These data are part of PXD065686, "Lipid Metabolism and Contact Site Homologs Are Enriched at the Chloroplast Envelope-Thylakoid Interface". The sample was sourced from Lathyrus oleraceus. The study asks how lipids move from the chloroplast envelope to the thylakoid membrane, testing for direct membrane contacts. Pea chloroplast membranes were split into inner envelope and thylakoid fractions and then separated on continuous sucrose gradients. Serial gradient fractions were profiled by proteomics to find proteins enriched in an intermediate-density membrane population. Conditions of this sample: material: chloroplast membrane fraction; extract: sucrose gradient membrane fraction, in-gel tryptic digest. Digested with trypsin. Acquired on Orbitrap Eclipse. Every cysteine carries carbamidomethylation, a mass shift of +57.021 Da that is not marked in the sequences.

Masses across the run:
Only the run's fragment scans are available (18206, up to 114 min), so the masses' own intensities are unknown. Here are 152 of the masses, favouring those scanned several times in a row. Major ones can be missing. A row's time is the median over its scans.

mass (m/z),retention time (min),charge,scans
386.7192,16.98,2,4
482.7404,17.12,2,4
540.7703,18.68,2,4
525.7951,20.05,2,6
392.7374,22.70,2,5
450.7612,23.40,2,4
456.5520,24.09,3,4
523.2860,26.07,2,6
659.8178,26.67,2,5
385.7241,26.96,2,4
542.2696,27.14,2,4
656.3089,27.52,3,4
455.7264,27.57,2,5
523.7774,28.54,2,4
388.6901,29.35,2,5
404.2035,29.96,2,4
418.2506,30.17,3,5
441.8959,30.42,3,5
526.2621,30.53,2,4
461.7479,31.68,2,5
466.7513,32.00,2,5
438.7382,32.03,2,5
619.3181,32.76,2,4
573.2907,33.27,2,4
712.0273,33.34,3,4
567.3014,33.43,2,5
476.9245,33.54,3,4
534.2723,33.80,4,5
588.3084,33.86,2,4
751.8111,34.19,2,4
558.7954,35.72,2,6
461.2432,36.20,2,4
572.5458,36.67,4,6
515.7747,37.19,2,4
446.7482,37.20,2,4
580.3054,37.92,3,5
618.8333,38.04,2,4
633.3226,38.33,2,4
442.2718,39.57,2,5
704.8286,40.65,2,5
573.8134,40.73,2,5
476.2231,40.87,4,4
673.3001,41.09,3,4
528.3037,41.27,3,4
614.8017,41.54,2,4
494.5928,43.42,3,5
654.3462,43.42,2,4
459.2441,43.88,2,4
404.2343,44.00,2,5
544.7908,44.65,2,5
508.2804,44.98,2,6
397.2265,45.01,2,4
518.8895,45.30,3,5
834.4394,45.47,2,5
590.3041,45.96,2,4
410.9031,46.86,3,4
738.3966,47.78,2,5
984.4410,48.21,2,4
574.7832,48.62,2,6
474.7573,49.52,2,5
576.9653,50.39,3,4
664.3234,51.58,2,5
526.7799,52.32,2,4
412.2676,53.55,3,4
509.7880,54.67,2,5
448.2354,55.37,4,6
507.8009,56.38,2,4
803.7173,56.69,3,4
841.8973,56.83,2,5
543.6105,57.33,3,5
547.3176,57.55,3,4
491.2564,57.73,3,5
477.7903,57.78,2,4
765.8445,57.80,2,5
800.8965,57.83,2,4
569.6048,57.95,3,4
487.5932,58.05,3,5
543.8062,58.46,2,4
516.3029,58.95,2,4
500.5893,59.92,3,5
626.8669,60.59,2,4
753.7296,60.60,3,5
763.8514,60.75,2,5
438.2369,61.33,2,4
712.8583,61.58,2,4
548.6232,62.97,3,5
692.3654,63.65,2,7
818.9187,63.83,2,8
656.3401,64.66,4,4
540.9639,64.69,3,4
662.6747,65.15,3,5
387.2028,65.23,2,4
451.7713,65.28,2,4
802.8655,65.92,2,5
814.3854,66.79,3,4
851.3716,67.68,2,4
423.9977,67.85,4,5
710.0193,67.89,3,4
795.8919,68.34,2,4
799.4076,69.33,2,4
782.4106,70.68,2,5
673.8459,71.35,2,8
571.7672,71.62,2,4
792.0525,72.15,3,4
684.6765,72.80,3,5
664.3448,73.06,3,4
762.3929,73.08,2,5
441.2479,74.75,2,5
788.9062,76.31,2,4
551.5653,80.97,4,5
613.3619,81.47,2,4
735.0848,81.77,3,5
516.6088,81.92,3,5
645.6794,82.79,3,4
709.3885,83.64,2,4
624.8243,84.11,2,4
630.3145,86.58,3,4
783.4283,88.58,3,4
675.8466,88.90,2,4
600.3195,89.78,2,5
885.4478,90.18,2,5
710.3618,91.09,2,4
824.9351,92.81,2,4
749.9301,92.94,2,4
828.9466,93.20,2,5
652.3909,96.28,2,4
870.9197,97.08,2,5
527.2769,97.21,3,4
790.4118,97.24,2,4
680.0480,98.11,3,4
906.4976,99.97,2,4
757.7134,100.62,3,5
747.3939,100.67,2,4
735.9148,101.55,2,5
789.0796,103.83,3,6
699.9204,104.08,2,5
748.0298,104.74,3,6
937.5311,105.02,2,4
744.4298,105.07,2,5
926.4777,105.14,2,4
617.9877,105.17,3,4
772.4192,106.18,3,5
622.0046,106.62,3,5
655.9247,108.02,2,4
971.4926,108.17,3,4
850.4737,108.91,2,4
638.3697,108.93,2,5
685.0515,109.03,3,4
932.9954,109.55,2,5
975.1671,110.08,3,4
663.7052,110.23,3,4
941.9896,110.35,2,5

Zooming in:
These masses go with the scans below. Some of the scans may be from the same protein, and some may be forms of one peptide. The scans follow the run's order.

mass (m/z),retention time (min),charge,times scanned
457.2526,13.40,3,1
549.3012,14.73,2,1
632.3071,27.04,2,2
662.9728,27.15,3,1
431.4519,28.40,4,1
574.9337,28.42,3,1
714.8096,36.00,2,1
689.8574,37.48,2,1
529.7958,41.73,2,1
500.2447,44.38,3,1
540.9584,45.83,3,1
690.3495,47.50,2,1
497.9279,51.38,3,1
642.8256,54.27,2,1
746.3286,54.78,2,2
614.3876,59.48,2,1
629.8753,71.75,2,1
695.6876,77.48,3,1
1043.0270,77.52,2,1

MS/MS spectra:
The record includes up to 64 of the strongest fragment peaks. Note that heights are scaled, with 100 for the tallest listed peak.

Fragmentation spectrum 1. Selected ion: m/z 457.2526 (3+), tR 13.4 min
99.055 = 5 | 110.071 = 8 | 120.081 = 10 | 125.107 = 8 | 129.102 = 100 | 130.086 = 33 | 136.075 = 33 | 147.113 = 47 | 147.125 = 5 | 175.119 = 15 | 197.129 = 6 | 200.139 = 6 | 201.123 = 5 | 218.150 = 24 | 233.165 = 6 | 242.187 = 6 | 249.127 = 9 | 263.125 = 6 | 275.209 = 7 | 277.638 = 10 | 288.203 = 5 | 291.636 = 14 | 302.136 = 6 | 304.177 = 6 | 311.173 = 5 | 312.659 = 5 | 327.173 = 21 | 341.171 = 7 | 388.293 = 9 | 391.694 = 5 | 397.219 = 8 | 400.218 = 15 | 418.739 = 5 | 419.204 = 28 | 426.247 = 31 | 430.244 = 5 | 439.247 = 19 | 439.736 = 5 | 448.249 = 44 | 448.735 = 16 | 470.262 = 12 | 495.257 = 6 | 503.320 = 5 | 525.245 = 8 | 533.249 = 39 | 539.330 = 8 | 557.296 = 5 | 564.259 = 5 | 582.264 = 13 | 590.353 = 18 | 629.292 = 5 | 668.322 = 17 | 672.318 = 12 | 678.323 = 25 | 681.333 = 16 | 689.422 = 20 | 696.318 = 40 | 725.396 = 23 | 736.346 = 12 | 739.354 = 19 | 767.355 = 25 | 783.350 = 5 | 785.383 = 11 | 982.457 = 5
Fragment matches: y1 +K 147.11, y2 +K 275.21, y3 +L 388.29, y4 +D 503.32, y5 +S 590.35, y6 +V 689.42, b5 525.25, b5^2+ 263.13, b6 +G 582.26, b6^2+ 291.64, b7 +V 681.33, b7^2+ 341.17, b10 +VSD 982.46, y1-18 129.10, y1-17 130.09, b6-18 564.26, VSD internal 302.14, immonium H 110.07
Likeliest peptide: GSKDHGVVSDLKK [confident, 99%]
From: ATP-dependent Clp protease proteolytic subunit (KIW84_042322, A0A9D4XE19)
Probable co-eluting peptide: RFDNYAK (2+, m/z 457.23): y2 218.15, b2 304.18, b3 419.20, y4 495.26, b4 533.25, b6 767.36

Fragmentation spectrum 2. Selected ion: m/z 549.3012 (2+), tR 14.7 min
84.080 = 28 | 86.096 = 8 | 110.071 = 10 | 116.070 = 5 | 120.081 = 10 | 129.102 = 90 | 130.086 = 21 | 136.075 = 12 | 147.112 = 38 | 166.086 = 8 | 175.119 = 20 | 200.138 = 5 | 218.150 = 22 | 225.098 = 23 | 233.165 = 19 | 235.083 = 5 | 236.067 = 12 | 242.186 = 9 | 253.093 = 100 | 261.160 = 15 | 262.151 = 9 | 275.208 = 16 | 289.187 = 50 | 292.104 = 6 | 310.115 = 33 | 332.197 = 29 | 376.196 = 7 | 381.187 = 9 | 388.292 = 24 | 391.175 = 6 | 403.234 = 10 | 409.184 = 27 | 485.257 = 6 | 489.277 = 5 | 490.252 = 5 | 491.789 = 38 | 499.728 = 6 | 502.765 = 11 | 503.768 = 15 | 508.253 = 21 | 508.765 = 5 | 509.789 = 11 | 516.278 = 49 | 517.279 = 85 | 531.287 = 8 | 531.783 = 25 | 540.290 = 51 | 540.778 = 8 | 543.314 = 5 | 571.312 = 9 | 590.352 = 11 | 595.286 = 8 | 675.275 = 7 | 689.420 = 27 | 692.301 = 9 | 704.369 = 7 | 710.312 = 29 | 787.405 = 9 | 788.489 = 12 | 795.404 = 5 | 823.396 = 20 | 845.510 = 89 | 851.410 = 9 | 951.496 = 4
Relative to scan 1, this peptide measures about 272.15 Da lighter. Shared peaks include scan 1's y1, y2, y3, y5 and y6. Shifted by that mass: that scan's b5 to 253.09 (b2 here), b6 to 310.12 (b3 here), b7 to 409.18 (b4 here), b10 to 710.31 (b7 here).
Fragment matches: y1 +K 147.11, y2 +K 275.21, y3 +L 388.29, y5 +SD 590.35, y6 +V 689.42, y7 +V 788.49, y8 +G 845.51, y9^2+ +H 491.79, b2 +DH 253.09, b3 +G 310.12, b4 +V 409.18, b5 +V 508.25, b6 +S 595.29, b7 +D 710.31, b8 +L 823.40, b9 +K 951.50, y1-18 129.10, y1-17 130.09, b2-18 235.08, b3-18 292.10, b4-18 391.18, b7-18 692.30, a2 225.10, a4 381.19, a8 795.40, LK internal 242.19, immonium K-17 84.08, immonium L/I 86.10, immonium H 110.07
Likeliest peptide: DHGVVSDLKK [confident, 99%]
From: ATP-dependent Clp protease proteolytic subunit (KIW84_042322, A0A9D4XE19)

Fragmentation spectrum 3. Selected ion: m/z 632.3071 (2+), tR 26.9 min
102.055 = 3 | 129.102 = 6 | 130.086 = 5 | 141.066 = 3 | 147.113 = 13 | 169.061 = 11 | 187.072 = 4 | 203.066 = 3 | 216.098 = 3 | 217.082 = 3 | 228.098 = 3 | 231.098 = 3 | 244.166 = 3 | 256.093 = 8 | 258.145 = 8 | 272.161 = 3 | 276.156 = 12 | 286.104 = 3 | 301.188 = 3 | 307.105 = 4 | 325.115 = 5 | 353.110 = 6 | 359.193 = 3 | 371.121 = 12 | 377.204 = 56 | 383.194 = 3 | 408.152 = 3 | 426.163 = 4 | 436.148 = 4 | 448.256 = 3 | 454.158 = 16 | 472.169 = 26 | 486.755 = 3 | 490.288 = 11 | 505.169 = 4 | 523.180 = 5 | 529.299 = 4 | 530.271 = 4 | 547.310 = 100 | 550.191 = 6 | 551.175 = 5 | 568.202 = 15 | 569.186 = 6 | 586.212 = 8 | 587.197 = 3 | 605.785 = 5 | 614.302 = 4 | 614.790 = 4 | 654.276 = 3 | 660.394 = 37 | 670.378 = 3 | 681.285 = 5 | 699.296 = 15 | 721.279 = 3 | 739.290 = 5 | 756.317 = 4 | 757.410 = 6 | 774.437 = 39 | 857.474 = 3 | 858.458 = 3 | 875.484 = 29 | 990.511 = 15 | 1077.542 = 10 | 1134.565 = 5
Fragment matches: y1 +K 147.11, y2 +E 276.16, y3 +T 377.20, y4 +I 490.29, y5 +G 547.31, y6 +I 660.39, y7 +N 774.44, y8 +T 875.48, y9 +D 990.51, y10 +S 1077.54, y11 +G 1134.57, b2 +EG 187.07, y1-18 129.10, y1-17 130.09, y2-18 258.15, y3-18 359.19, y5-18 529.30, y7-17 757.41, y8-18 857.47, y8-17 858.46, y9-18^2+ 486.76, y10-18^2+ 530.27, b2-18 169.06, b3-18 256.09, b4-18 371.12, b5-18 472.17, b6-18 586.21, b6-17 587.20, b7-18 699.30, b8-18 756.32, a1 102.06, SD internal 203.07, TN internal 216.10, DT internal 217.08, TE internal 231.10, GIT internal 272.16
Likeliest peptide: EGSDTNIGITEK [confident, 99%]
From: Uncharacterized protein (KIW84_024643, A0A9D5B9M0)

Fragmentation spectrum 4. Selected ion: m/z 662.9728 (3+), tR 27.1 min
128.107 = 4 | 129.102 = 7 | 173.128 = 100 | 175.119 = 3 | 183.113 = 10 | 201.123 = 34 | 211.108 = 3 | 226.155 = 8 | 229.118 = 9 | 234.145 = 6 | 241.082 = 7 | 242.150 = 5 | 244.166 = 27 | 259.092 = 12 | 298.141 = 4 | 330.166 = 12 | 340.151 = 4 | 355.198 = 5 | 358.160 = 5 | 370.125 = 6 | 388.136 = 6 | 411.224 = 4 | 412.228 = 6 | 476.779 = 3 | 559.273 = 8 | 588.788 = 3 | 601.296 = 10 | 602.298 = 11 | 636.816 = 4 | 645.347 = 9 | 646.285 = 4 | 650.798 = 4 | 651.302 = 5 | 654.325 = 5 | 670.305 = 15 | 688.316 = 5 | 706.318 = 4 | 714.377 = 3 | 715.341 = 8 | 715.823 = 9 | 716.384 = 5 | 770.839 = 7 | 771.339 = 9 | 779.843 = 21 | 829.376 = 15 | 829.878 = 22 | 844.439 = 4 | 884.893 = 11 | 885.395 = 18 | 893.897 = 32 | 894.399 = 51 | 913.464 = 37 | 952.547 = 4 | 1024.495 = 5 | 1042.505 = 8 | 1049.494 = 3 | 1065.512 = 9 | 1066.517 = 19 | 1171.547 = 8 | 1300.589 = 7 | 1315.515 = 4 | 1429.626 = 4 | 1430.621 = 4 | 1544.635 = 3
Fragment matches: y2 +PK 244.17, y5 +GEE 559.27, y6 +E 688.32, y8 +PK 913.46, y9 +E 1042.51, y10 +E 1171.55, y11 +E 1300.59, y11^2+ 650.80, y12 +E 1429.63, y13^2+ +E 779.84, y14^2+ +V 829.38, y15^2+ +E 893.90, b2 +TV 201.12, b3 +E 330.17, y1-18 129.10, y2-18 226.16, y3-18 355.20, y6-18 670.31, y9-18 1024.50, y13-18^2+ 770.84, y15-18^2+ 884.89, b2-18 183.11, b4-18 411.22, a2 173.13, VE-18 internal 211.11, VE internal 229.12, EE-18 internal 241.08, EE internal 259.09, EVE-18 internal 340.15, EVE internal 358.16, EEE-18 internal 370.13, EEE internal 388.14, y11^2+ M+1 651.30, y13-18^2+ M+1 771.34, y14^2+ M+1 829.88, y15-18^2+ M+1 885.40, y15^2+ M+1 894.40, y12 M+1 1430.62
Likeliest peptide: TVEVEEEEEPKEGEEPK [confident, 99%]
From: Histidine kinase/HSP90-like ATPase domain-containing protein (KIW84_022757, A0A9D4YFN9)

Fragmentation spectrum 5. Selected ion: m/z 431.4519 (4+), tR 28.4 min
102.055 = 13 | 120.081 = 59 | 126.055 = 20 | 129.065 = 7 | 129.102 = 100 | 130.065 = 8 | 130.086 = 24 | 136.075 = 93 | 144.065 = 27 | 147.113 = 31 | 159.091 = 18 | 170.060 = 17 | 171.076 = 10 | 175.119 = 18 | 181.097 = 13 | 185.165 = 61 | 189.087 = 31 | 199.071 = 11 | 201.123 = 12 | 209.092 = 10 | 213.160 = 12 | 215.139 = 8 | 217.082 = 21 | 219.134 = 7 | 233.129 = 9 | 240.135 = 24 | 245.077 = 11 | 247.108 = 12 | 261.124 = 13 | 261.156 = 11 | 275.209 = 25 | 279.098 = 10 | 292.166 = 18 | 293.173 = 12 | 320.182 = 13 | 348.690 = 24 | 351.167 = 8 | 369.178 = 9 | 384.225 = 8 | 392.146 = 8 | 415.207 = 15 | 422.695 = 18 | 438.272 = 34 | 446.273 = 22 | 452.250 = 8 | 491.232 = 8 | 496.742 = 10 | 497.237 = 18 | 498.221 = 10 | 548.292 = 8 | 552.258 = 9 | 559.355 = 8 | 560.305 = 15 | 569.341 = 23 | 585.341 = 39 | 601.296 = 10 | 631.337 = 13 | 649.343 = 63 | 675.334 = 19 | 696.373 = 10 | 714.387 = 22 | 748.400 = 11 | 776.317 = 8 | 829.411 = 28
Fragment matches: y1 +K 147.11, y2 +K 275.21, y3 +Y 438.27, y4 +F 585.34, y4^2+ 293.17, y5 +E 714.39, y6 +D 829.41, y6^2+ 415.21, y7^2+ +Y 496.74, b2 +DT 217.08, y1-18 129.10, y1-17 130.09, y5-18 696.37, y5-18^2+ 348.69, y8-18^2+ 552.26, b2-18 199.07, a2 189.09, DEF internal 392.15, immonium E 102.06, immonium F 120.08, immonium Y 136.08
Likeliest peptide: DTQKEEYDEFYKK [confident, 99%]
From: Histidine kinase/HSP90-like ATPase domain-containing protein (KIW84_022757, A0A9D4YFN9)

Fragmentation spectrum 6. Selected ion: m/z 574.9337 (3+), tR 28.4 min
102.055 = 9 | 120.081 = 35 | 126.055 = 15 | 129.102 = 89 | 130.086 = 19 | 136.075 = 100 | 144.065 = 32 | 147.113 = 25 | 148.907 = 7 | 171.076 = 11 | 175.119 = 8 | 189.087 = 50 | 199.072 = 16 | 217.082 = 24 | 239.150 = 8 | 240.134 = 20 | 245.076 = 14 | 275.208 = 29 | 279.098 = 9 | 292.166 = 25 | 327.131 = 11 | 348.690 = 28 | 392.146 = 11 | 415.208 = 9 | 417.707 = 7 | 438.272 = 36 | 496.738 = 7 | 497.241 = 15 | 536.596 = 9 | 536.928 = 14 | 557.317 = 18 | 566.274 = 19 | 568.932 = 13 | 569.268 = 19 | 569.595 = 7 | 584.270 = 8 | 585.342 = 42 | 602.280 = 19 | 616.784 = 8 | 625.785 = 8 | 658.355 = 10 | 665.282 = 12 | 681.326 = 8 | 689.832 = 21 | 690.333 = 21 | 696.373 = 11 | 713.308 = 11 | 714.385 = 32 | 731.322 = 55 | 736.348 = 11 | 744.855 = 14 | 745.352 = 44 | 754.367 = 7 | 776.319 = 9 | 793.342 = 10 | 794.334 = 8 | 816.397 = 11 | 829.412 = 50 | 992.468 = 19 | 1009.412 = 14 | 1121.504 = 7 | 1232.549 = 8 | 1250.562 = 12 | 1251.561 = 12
Same neutral mass as scan 5, at another charge and at about the same time. Recurring here: that scan's y1, y2, y3, y4, y5, y6, y6^2+ and y7^2+.
Fragment matches: y1 +K 147.11, y2 +K 275.21, y3 +Y 438.27, y4 +F 585.34, y5 +E 714.39, y6 +D 829.41, y6^2+ 415.21, y7 +Y 992.47, y7^2+ 496.74, y9 +EE 1250.56, y9^2+ 625.79, y10^2+ +K 689.83, y12^3+ +TQ 536.60, b2 +DT 217.08, b5 +QKE 602.28, b6 +E 731.32, b8 +YD 1009.41, y1-18 129.10, y1-17 130.09, y5-18 696.37, y5-18^2+ 348.69, y9-18 1232.55, y9-18^2+ 616.78, y11-18^2+ 744.86, y11-17^2+ 745.35, b2-18 199.07, b3-18 327.13, b5-18 584.27, b6-18 713.31, a2 189.09, precursor-18^3+ 568.93, DE internal 245.08, YD internal 279.10, YK internal 292.17, DEF internal 392.15, immonium E 102.06, immonium F 120.08, immonium Y 136.08, y12^3+ M+1 536.93, precursor-18^3+ M+1 569.27, y10^2+ M+1 690.33, y9 M+1 1251.56
Likeliest peptide: DTQKEEYDEFYKK [confident, 99%]
From: Histidine kinase/HSP90-like ATPase domain-containing protein (KIW84_022757, A0A9D4YFN9)

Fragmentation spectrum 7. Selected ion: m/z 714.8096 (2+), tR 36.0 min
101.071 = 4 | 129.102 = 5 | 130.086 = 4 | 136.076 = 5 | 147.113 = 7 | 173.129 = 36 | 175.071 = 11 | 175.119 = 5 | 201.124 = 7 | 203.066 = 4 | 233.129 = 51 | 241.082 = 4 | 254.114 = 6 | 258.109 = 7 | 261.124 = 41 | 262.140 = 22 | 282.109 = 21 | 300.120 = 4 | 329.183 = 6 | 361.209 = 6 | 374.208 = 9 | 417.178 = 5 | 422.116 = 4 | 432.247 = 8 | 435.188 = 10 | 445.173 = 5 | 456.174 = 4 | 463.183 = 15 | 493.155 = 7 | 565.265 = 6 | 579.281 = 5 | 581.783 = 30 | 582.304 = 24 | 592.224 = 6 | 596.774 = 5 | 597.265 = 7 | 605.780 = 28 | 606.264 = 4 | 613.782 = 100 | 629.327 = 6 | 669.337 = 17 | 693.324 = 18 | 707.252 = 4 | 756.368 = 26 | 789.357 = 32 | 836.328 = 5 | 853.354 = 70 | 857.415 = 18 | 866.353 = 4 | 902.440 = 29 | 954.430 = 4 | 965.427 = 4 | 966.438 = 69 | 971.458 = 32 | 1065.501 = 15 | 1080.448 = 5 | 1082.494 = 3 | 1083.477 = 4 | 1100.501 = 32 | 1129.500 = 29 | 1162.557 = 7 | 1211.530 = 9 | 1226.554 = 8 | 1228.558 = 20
Fragment matches: y1 +K 147.11, y2 +D 262.14, y3 +V 361.21, y4 +A 432.25, y5 +M[Oxidation] 579.28, y6 +N 693.32, y7 +C 853.35, y8 +I 966.44, y9 +Y 1129.50, y10 +P 1226.55, y10^2+ 613.78, b2 +DS 203.07, b3 +P 300.12, b4 +Y 463.18, y1-18 129.10, y1-17 130.09, y6-64 629.33, y7-64 789.36, y7-17 836.33, y8-64 902.44, y9-64 1065.50, y10-64 1162.56, y10-64^2+ 581.78, b3-18 282.11, b4-18 445.17, a2 175.07, a4 435.19, PY-28 internal 233.13, PY internal 261.12, PYI internal 374.21, CNM[Oxidation] internal 422.12, CNM[Oxidation]A internal 493.16, immonium Y 136.08
Likeliest peptide: DSPYICNM[Oxidation]AVDK [confident, 99%]
From: N-acetyltransferase domain-containing protein (KIW84_023260, A0A9D4YGZ8)
Probable co-eluting peptide: TVQENTSSPYFR (2+, m/z 714.84): y1 175.12, b2 201.12, b3 329.18, y4 582.30, y5 669.34, y6 756.37, y7 857.42, y8 971.46, y9 1100.50, y10 1228.56

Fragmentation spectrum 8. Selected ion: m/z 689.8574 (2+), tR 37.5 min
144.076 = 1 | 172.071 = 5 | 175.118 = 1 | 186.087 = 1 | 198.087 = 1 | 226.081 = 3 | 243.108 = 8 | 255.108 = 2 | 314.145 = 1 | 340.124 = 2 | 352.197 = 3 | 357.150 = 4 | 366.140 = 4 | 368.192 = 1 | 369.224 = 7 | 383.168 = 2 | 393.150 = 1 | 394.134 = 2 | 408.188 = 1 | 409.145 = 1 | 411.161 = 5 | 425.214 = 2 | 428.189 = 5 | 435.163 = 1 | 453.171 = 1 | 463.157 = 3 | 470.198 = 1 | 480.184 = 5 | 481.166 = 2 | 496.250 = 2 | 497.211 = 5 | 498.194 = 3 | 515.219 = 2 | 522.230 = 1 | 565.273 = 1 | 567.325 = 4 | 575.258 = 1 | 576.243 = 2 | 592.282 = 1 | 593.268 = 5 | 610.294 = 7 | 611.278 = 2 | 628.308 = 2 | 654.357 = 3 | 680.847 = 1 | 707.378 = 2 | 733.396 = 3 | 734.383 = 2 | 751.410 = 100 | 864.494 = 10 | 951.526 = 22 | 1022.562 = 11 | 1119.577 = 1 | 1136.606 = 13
Fragment matches: y1 +R 175.12, y3 +PP 369.22, y5 +PT 567.33, y6 +S 654.36, y7 +P 751.41, y8 +I 864.49, y9 +S 951.53, y10 +A 1022.56, y11 +N 1136.61, b2 +NG 172.07, b3 +A 243.11, b4 +N 357.15, b5 +A 428.19, b6 +S 515.22, b7 +I 628.31, y3-17 352.20, y7-18 733.40, y7-17 734.38, y11-17 1119.58, b3-17 226.08, b4-17 340.12, b5-17 411.16, b6-18 497.21, b6-17 498.19, b7-18 610.29, b7-17 611.28, a2 144.08, precursor-18^2+ 680.85, AN internal 186.09, GANA internal 314.15
Likeliest peptide: NGANASIPSPTPPR [confident, 99%]
From: N-acetyltransferase domain-containing protein (KIW84_023260, A0A9D4YGZ8)

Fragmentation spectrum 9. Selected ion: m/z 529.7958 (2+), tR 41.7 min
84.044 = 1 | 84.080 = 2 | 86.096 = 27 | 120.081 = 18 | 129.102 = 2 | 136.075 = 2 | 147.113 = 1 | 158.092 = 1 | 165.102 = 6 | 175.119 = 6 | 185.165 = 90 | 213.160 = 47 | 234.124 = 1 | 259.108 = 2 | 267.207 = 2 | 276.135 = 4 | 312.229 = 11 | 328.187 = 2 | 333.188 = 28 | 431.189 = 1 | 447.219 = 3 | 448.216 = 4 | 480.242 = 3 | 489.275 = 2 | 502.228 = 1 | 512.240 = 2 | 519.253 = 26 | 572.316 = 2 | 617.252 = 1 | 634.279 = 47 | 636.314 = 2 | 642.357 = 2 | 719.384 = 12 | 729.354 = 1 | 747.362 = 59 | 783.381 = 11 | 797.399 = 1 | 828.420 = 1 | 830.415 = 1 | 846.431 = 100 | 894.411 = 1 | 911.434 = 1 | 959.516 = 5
Fragment matches: y1 +R 175.12, y3 +GT 333.19, y4 +D 448.22, y5 +A 519.25, y6 +D 634.28, y7 +L 747.36, y8 +V 846.43, y9 +I 959.52, b2 +VI 213.16, b3 +V 312.23, y1-17 158.09, y4-17 431.19, y5-17 502.23, y6-17 617.25, y7-18 729.35, y8-18 828.42, a2 185.17, VLD internal 328.19, immonium L/I 86.10
Likeliest peptide: VIVLDADGTR [confident, 99%]
From: Rhodanese domain-containing protein (KIW84_052980, A0A9D4WRC5)

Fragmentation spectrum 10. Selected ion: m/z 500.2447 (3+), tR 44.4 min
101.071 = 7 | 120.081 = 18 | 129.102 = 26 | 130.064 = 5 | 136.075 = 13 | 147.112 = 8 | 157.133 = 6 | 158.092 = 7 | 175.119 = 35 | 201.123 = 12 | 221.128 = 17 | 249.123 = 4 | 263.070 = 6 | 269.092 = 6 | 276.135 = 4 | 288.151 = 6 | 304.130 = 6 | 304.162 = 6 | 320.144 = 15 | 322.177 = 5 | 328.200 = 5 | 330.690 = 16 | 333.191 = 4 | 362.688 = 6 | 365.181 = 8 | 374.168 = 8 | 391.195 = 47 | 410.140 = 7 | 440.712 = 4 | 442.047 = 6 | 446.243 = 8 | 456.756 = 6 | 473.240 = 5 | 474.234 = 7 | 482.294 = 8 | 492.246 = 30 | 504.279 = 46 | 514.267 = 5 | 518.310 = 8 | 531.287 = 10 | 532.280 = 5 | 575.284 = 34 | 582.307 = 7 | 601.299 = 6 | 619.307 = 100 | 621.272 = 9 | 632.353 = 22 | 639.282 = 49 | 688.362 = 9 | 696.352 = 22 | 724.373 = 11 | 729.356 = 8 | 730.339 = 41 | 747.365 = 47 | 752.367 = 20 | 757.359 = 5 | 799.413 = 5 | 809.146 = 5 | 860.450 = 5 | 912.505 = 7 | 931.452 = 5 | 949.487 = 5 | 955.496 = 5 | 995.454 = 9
Fragment matches: y1 +R 175.12, y2 +E 304.16, y3 +S 391.20, y4 +L 504.28, y5 +D 619.31, y6 +Q 747.37, y7 +I 860.45, b4 492.25, b5 +M[Oxidation] 639.28, b5^2+ 320.14, b6 +I 752.37, b7^2+ +Q 440.71, b8 +D 995.45, y1-17 158.09, y3-17 374.17, y5-18 601.30, y6-18 729.36, y6-17 730.34, y6-18^2+ 365.18, b4-18 474.23, b5-64 575.28, b5-18 621.27, b8-64 931.45, a6 724.37, LS internal 201.12, TF-28 internal 221.13, TF internal 249.12, DM[Oxidation] internal 263.07, FDM[Oxidation] internal 410.14, immonium Q 101.07, immonium F 120.08
Likeliest peptide: KTFDM[Oxidation]IQDLSER [confident, 99%]
From: Histidine kinase/HSP90-like ATPase domain-containing protein (KIW84_022757, A0A9D4YFN9)

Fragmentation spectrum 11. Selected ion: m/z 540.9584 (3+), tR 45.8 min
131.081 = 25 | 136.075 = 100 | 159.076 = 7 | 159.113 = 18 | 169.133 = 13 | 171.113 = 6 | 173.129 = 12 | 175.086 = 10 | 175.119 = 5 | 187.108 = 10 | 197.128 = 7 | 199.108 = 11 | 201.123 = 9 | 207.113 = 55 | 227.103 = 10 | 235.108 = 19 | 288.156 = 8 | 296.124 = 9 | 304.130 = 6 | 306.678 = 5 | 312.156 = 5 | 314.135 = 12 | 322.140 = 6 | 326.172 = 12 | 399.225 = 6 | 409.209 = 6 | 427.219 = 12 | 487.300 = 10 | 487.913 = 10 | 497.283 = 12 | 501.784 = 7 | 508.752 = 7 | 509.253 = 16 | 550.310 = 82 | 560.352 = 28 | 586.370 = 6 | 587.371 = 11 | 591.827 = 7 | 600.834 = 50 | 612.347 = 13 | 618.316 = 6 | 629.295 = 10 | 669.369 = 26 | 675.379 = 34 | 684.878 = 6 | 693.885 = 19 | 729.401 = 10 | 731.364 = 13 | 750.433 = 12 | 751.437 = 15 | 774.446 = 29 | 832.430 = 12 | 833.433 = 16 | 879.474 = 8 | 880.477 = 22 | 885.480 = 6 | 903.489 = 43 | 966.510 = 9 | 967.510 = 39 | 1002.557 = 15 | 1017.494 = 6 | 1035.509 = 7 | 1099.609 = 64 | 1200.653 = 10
Fragment matches: y5 560.35, y6 +D 675.38, y7 +V 774.45, y8 +E 903.49, y9 +V 1002.56, y9^2+ 501.78, y10 +P 1099.61, y10^2+ 550.31, y11 +T 1200.65, y11^2+ 600.83, y13^2+ +SV 693.89, y14^2+ +A 729.40, b2 +YA 235.11, b3 +S 322.14, y8-18 885.48, y11-18^2+ 591.83, y13-18^2+ 684.88, b3-18 304.13, a2 207.11, AS-28 internal 131.08, AS internal 159.08, SV-28 internal 159.11, PV-28 internal 169.13, TP-28 internal 171.11, VT-28 internal 173.13, SV internal 187.11, PV internal 197.13, TP internal 199.11, VT internal 201.12, SVT internal 288.16, PVE internal 326.17, TPVE internal 427.22, immonium Y 136.08
Likeliest peptide: YASVTPVEVDGSIRK [confident, 99%]
From: Rhodanese domain-containing protein (KIW84_052980, A0A9D4WRC5)

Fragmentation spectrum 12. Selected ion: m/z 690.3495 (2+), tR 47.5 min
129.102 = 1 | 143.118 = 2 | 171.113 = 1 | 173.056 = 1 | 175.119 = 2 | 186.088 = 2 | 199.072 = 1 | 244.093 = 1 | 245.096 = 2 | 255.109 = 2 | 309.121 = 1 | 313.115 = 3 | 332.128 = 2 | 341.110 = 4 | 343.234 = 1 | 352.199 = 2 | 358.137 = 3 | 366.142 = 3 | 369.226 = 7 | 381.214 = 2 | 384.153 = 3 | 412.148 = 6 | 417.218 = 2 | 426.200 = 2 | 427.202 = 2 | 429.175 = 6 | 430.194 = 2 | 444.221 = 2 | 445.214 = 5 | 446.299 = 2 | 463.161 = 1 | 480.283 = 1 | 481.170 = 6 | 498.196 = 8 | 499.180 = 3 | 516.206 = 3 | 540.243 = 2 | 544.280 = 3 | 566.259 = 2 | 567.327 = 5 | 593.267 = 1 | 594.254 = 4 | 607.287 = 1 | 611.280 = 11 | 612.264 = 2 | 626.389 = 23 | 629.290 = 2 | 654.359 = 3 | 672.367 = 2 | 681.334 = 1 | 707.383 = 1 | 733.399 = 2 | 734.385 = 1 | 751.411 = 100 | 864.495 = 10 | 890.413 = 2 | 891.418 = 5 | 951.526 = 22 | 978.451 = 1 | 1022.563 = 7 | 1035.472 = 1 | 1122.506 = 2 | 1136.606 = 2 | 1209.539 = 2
Compared with scan 8, this peptide measures about 0.98 Da heavier. The peaks in common include that scan's y3, y5, y6, y7, y8, y9, y10 and y11. Moved by the same mass: scan 8's b2 to 173.06, b3 to 244.09, b4 to 358.14, b5 to 429.18, b6 to 516.21.
Fragment matches: y1 +R 175.12, y3 +PP 369.23, y5 +PT 567.33, y6 +S 654.36, y7 +P 751.41, y8 +I 864.50, y9 +S 951.53, y10 +A 1022.56, y11 +N 1136.61, b2 +N[Deamidated]G 173.06, b3 +A 244.09, b4 +N 358.14, b5 +A 429.18, b6 +S 516.21, b7 +I 629.29, y3-17 352.20, y7-18 733.40, y7-17 734.39, b4-17 341.11, b5-17 412.15, b6-18 498.20, b6-17 499.18, b7-18 611.28, b7-17 612.26, AN internal 186.09
Likeliest peptide: N[Deamidated]GANASIPSPTPPR [fairly confident, 90%]
From: N-acetyltransferase domain-containing protein (KIW84_023260, A0A9D4YGZ8)

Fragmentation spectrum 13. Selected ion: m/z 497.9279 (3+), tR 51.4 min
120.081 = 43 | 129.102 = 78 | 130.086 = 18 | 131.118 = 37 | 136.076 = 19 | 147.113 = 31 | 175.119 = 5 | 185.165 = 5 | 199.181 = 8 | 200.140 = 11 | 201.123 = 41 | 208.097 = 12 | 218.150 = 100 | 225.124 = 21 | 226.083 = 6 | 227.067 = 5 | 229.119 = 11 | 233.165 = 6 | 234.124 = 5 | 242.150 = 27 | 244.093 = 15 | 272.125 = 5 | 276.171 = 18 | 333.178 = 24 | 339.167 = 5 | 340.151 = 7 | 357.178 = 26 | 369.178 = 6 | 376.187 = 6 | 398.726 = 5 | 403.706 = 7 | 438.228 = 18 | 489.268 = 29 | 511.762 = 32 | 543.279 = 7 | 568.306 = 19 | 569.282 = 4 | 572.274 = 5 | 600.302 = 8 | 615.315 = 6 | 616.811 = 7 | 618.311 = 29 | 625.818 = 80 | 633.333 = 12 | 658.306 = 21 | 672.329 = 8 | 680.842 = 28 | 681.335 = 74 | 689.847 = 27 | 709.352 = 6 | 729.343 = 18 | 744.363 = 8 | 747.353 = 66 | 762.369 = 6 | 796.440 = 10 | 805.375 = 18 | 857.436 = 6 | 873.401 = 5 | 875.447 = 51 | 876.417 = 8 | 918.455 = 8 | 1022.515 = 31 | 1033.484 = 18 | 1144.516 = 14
Fragment matches: y1 +K 147.11, y2 +A 218.15, y3 +D 333.18, y5 +GV 489.27, y6 +E 618.31, y7 +E 747.35, y8 +K 875.45, y8^2+ 438.23, y9 +F 1022.52, y9^2+ 511.76, y10^2+ +L 568.31, y11^2+ +D 625.82, y12^2+ +Q 689.85, b2 +LQ 242.15, b3 +D 357.18, y1-18 129.10, y1-17 130.09, y2-18 200.14, y2-17 201.12, y7-18 729.34, y11-18^2+ 616.81, y12-18^2+ 680.84, y12-17^2+ 681.34, b2-17 225.12, b3-18 339.17, b3-17 340.15, b5-17 600.30, b7-17 857.44, DL internal 229.12, QD internal 244.09, GVD internal 272.13, FK internal 276.17, DLF internal 376.19, immonium F 120.08
Likeliest peptide: LQDLFKEEGVDAK [confident, 99%]
From: ribose-5-phosphate isomerase (KIW84_071680, A0A9D4VLC4)

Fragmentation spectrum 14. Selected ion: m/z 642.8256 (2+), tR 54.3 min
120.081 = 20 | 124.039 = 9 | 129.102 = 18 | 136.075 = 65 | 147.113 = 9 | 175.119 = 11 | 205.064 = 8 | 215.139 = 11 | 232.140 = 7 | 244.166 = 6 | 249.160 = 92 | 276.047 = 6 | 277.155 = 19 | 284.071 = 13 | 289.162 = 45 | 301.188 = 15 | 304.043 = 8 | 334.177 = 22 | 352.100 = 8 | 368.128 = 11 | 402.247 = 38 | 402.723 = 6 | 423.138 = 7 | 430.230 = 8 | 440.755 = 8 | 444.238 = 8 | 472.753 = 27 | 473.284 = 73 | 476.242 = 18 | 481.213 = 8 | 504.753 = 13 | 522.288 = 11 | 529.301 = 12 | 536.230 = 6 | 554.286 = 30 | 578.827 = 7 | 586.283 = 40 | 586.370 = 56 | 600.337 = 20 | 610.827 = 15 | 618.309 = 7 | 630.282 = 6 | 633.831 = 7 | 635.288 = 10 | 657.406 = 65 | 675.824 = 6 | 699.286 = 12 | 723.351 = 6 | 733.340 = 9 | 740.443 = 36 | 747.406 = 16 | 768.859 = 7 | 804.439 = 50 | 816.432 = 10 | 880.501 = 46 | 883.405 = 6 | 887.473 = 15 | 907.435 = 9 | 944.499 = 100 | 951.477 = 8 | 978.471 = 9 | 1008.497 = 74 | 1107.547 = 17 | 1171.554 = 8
Fragment matches: y1 +R 175.12, y2 +G 232.14, y3 +G 289.16, y4 +L 402.25, y5 +A 473.28, y6 +L 586.37, y7 +A 657.41, y8 +M[Oxidation] 804.44, y8^2+ 402.72, y9 +M[Oxidation] 951.48, y9^2+ 476.24, y10 +G 1008.50, y10^2+ 504.75, y11 +Y 1171.55, y11^2+ 586.28, b2 +IY 277.16, b3 +G 334.18, b4 +M[Oxidation] 481.21, b6 +M[Oxidation]A 699.29, b8 +LA 883.41, y8-64 740.44, y9-64 887.47, y10-64 944.50, y10-64^2+ 472.75, y11-64^2+ 554.29, b6-64 635.29, a2 249.16, precursor-64^2+ 610.83, GM[Oxidation] internal 205.06, GM[Oxidation]M[Oxidation] internal 352.10, YGM[Oxidation] internal 368.13, GM[Oxidation]M[Oxidation]A internal 423.14, immonium Y 136.08
Likeliest peptide: IYGM[Oxidation]M[Oxidation]ALALGGR [confident, 99%]
From: Histidine kinase/HSP90-like ATPase domain-containing protein (KIW84_022757, A0A9D4YFN9)

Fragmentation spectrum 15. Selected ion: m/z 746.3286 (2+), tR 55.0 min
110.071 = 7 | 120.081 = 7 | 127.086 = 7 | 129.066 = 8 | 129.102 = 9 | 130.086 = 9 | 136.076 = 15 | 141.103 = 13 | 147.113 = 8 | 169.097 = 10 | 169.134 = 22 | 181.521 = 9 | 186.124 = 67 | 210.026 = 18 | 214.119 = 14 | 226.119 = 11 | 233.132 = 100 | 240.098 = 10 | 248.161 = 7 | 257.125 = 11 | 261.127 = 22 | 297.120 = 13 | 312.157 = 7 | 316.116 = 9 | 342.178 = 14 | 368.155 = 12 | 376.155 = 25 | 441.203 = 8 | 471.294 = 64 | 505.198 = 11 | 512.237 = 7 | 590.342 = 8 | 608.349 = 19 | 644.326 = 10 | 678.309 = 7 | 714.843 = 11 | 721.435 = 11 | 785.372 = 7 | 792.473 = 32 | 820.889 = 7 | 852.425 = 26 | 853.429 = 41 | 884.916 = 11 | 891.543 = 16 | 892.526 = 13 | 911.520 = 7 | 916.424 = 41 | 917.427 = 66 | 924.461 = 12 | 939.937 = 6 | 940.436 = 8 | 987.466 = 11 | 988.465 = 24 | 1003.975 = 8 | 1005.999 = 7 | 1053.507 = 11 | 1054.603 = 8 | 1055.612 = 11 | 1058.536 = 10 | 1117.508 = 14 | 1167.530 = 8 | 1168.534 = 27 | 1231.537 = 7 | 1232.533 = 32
Fragment matches: y1 +K 147.11, y2 +T 248.16, y7 916.42, y8 +A 987.47, y10 +DE 1231.54, b2 +M[Oxidation]I 261.13, b3 +D 376.16, b4 +E 505.20, y1-18 129.10, y1-17 130.09, y7-64 852.43, y10-64 1167.53, b3-64 312.16, b5-64 512.24, a2 233.13, DEA internal 316.12, immonium F 120.08, immonium Y 136.08
Likeliest peptide: M[Oxidation]IDEAPFNM[Oxidation]YTK [confident, 99%]
From: N-acetyltransferase domain-containing protein (KIW84_023260, A0A9D4YGZ8)

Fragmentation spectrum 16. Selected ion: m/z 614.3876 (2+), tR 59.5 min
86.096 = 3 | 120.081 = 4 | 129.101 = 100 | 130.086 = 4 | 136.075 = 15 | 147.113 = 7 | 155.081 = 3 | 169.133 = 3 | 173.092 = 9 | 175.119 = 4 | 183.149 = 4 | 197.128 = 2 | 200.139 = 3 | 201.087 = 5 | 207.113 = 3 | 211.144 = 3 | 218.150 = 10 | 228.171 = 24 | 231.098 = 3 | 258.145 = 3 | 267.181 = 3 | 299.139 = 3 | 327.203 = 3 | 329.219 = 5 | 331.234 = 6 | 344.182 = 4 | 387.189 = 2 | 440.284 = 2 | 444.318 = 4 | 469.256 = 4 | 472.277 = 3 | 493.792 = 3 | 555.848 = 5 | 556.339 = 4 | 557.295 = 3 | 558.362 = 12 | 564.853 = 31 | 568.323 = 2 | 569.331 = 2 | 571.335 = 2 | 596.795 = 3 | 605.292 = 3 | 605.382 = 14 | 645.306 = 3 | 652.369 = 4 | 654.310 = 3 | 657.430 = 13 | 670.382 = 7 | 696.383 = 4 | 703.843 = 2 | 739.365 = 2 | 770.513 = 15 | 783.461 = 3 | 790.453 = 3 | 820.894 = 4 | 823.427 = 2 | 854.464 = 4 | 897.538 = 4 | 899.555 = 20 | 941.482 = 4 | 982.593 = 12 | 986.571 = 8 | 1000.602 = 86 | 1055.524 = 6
Fragment matches: y1 +K 147.11, y2 +A 218.15, y3 +L 331.23, y4 +L 444.32, y5 +N 558.36, y6 +V 657.43, y7 +L 770.51, y8 +E 899.56, y9 +T 1000.60, y10^2+ +K 564.85, b2 +VK 228.17, b3 +T 329.22, b8 897.54, y1-18 129.10, y1-17 130.09, y2-18 200.14, y9-18 982.59, y10-18^2+ 555.85, y10-17^2+ 556.34, b2-17 211.14, precursor-18^2+ 605.38, TE internal 231.10, LVN internal 327.20, TEL internal 344.18, LVNL internal 440.28, KTEL internal 472.28, immonium L/I 86.10
Likeliest peptide: VKTELVNLLAK [confident, 99%]
From: ATP-dependent Clp protease proteolytic subunit (KIW84_042322, A0A9D4XE19)

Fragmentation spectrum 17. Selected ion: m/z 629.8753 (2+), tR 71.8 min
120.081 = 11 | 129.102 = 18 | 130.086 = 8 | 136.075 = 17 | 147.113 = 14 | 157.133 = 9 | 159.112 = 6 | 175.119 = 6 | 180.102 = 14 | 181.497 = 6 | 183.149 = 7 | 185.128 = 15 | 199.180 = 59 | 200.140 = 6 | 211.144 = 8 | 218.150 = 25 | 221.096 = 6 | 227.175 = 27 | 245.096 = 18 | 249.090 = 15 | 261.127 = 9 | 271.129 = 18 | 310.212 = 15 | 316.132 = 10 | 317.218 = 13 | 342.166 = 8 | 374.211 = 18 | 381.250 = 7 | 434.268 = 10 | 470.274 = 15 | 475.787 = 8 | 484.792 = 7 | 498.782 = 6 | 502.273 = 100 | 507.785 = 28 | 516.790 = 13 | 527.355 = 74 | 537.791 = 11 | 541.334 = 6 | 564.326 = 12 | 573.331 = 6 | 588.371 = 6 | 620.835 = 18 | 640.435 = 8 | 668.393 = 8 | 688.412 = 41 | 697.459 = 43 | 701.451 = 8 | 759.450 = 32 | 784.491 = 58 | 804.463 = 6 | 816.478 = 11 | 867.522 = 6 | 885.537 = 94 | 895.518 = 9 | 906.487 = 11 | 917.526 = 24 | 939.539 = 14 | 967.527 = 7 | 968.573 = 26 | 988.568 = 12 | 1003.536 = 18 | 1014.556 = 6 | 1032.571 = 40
Fragment matches: y1 +K 147.11, y2 +A 218.15, y3 +V 317.22, y5 +PL 527.36, y6 +L 640.44, y7 +G 697.46, y8 +S 784.49, y9 +T 885.54, y10 +M[Oxidation] 1032.57, y10^2+ 516.79, y11^2+ +L 573.33, b2 +LL 227.18, b3 +M[Oxidation] 374.21, y1-18 129.10, y1-17 130.09, y2-18 200.14, y9-18 867.52, y9-18^2+ 434.27, y10-64 968.57, y10-18 1014.56, y10-64^2+ 484.79, y10-18^2+ 507.79, y11-64^2+ 541.33, y11-18^2+ 564.33, b3-64 310.21, b7-64 668.39, a2 199.18, LP-28 internal 183.15, LP internal 211.14, M[Oxidation]T-28 internal 221.10, M[Oxidation]T internal 249.09, LM[Oxidation] internal 261.13, GLPL internal 381.25
Likeliest peptide: LLM[Oxidation]TSGLPLVAK [confident, 99%]
From: FAD/NAD(P)-binding oxidoreductase family protein (KIW84_030314, A0A9D4XS06)
Probable co-eluting peptide: LAAPM[Oxidation]APLFVGR (2+, m/z 629.85): y1 175.12, b2 185.13, y6 688.41, y7 759.45, y8 906.49, y9 1003.54

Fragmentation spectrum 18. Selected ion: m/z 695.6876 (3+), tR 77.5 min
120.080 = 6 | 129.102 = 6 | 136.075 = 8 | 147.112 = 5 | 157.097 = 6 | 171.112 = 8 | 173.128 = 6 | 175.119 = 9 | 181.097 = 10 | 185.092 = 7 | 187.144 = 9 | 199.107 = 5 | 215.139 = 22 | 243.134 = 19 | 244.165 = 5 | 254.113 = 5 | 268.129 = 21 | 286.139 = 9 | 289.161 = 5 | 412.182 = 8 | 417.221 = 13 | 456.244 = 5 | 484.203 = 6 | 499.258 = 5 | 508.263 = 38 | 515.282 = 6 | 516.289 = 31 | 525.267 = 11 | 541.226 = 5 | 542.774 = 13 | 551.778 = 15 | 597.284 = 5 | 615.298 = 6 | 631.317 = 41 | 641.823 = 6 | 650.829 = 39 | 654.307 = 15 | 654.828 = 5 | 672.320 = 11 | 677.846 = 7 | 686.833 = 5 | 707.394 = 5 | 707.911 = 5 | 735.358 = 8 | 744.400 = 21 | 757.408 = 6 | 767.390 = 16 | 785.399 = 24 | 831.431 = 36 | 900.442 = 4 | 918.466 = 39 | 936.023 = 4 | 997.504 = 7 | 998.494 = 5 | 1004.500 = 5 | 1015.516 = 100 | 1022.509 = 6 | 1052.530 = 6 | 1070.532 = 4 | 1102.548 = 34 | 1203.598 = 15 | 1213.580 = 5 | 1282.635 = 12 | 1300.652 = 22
Fragment matches: y1 +R 175.12, y2 +N 289.16, y3 +Q 417.22, y4 +V 516.29, y5 +D 631.32, y6 +L 744.40, y7 +S 831.43, y8 +S 918.47, y9 +P 1015.52, y9^2+ 508.26, y10 +S 1102.55, y10^2+ 551.78, y11 +T 1203.60, y12 +P 1300.65, y12^2+ 650.83, b2 +LE 243.13, b6 615.30, b7 +G 672.32, b8 +L 785.40, b11 +PTS 1070.53, y4-17 499.26, y9-18 997.50, y9-17 998.49, y10-18^2+ 542.77, y12-18 1282.64, y12-18^2+ 641.82, b5-18 484.20, b6-18 597.28, b7-18 654.31, b8-18 767.39, b11-18 1052.53, a2 215.14, a8 757.41, SP-28 internal 157.10, GI internal 171.11, PT-18 internal 181.10, SP internal 185.09, PT internal 199.11, N[Deamidated]GI internal 286.14, LDVQ internal 456.24
Likeliest peptide: LESN[Deamidated]GIGLPTSPSSLDVQNR [fairly confident, 95%]
From: Rhodanese domain-containing protein (KIW84_052980, A0A9D4WRC5)

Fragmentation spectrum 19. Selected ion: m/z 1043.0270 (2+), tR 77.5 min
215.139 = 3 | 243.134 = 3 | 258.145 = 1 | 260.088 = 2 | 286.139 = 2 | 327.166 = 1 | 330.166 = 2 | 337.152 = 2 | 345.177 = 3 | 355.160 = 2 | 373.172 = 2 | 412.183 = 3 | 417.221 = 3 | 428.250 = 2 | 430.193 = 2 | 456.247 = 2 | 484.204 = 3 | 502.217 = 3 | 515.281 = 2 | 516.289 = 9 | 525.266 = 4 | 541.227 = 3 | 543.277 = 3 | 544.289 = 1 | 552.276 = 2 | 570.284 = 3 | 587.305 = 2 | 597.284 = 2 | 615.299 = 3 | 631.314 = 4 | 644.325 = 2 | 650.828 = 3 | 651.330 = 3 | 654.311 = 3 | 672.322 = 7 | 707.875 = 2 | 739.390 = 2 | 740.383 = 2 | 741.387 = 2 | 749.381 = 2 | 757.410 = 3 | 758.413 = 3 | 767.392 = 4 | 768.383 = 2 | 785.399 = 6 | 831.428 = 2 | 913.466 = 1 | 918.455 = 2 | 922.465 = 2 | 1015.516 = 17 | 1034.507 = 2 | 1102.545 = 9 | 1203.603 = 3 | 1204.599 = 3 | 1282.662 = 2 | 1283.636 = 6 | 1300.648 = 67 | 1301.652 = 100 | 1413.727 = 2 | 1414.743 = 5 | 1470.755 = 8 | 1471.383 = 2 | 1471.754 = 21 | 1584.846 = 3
The same neutral mass as scan 18, in a different charge state and at about the same time. The peaks in common include that scan's y5, y7, y8, y9, y10, y11, y12 and y12^2+.
Fragment matches: y3 +QNR 417.22, y4 +V 516.29, y5 +D 631.31, y7 +SL 831.43, y8 +S 918.46, y9 +P 1015.52, y10 +S 1102.55, y11 +T 1203.60, y12 +P 1300.65, y12^2+ 650.83, y13 +L 1413.73, y14 +G 1470.76, b2 +LE 243.13, b3 +S 330.17, b5 +N[Deamidated]G 502.22, b6 +I 615.30, b7 +G 672.32, b8 +L 785.40, y12-17 1283.64, b5-18 484.20, b6-18 597.28, b7-18 654.31, b8-18 767.39, b8-17 768.38, a2 215.14, a6 587.31, a7 644.33, a8 757.41, precursor-17^2+ 1034.51, SN[Deamidated]G internal 260.09, N[Deamidated]GI internal 286.14, SN[Deamidated]GI internal 373.17, LDVQ internal 456.25, y12^2+ M+1 651.33, y11 M+1 1204.60, y12 M+1 1301.65
Likeliest peptide: LESN[Deamidated]GIGLPTSPSSLDVQNR [confident, 98%]
From: Rhodanese domain-containing protein (KIW84_052980, A0A9D4WRC5)

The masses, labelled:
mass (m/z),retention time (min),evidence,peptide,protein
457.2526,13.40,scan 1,GSKDHGVVSDLKK,ATP-dependent Clp protease proteolytic subunit (A0A9D4XE19)
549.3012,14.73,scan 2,DHGVVSDLKK,ATP-dependent Clp protease proteolytic subunit (A0A9D4XE19)
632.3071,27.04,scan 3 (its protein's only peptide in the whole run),EGSDTNIGITEK,Uncharacterized protein (A0A9D5B9M0) (rests on one peptide)
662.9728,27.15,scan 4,TVEVEEEEEPKEGEEPK,Histidine kinase/HSP90-like ATPase domain-containing protein (A0A9D4YFN9)
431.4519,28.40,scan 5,DTQKEEYDEFYKK,Histidine kinase/HSP90-like ATPase domain-containing protein (A0A9D4YFN9)
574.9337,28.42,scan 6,DTQKEEYDEFYKK,Histidine kinase/HSP90-like ATPase domain-containing protein (A0A9D4YFN9)
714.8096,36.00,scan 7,DSPYICNM[Oxidation]AVDK,N-acetyltransferase domain-containing protein (A0A9D4YGZ8)
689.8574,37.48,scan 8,NGANASIPSPTPPR,N-acetyltransferase domain-containing protein (A0A9D4YGZ8)
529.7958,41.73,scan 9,VIVLDADGTR,Rhodanese domain-containing protein (A0A9D4WRC5)
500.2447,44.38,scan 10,KTFDM[Oxidation]IQDLSER,Histidine kinase/HSP90-like ATPase domain-containing protein (A0A9D4YFN9)
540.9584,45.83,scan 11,YASVTPVEVDGSIRK,Rhodanese domain-containing protein (A0A9D4WRC5)
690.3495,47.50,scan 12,N[Deamidated]GANASIPSPTPPR,N-acetyltransferase domain-containing protein (A0A9D4YGZ8)
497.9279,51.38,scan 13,LQDLFKEEGVDAK,ribose-5-phosphate isomerase (A0A9D4VLC4)
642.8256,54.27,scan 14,IYGM[Oxidation]M[Oxidation]ALALGGR,Histidine kinase/HSP90-like ATPase domain-containing protein (A0A9D4YFN9)
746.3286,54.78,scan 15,M[Oxidation]IDEAPFNM[Oxidation]YTK,N-acetyltransferase domain-containing protein (A0A9D4YGZ8)
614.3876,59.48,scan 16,VKTELVNLLAK,ATP-dependent Clp protease proteolytic subunit (A0A9D4XE19)
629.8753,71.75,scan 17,LLM[Oxidation]TSGLPLVAK,FAD/NAD(P)-binding oxidoreductase family protein (A0A9D4XS06)
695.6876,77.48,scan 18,LESN[Deamidated]GIGLPTSPSSLDVQNR,Rhodanese domain-containing protein (A0A9D4WRC5)
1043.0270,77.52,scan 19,LESN[Deamidated]GIGLPTSPSSLDVQNR,Rhodanese domain-containing protein (A0A9D4WRC5)

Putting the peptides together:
- Scans 1, 2 and 16: 3 peptides of ATP-dependent Clp protease proteolytic subunit (KIW84_042322, A0A9D4XE19). These scans cover residues 238-248 and 287-299 of its 303 residues.
- Scans 4, 5, 6, 10 and 14: 4 peptides of Histidine kinase/HSP90-like ATPase domain-containing protein (KIW84_022757, A0A9D4YFN9). These scans cover residues 302-318, 353-365, 471-482 and 740-751 of its 795 residues.
- Scans 7, 8, 12 and 15: 3 peptides of N-acetyltransferase domain-containing protein (KIW84_023260, A0A9D4YGZ8). These scans cover residues 180-205 and 239-250 of its 294 residues.
- Scans 9, 11, 18 and 19: 3 peptides of Rhodanese domain-containing protein (KIW84_052980, A0A9D4WRC5). These scans cover residues 380-394, 423-432 and 566-585 of its 618 residues.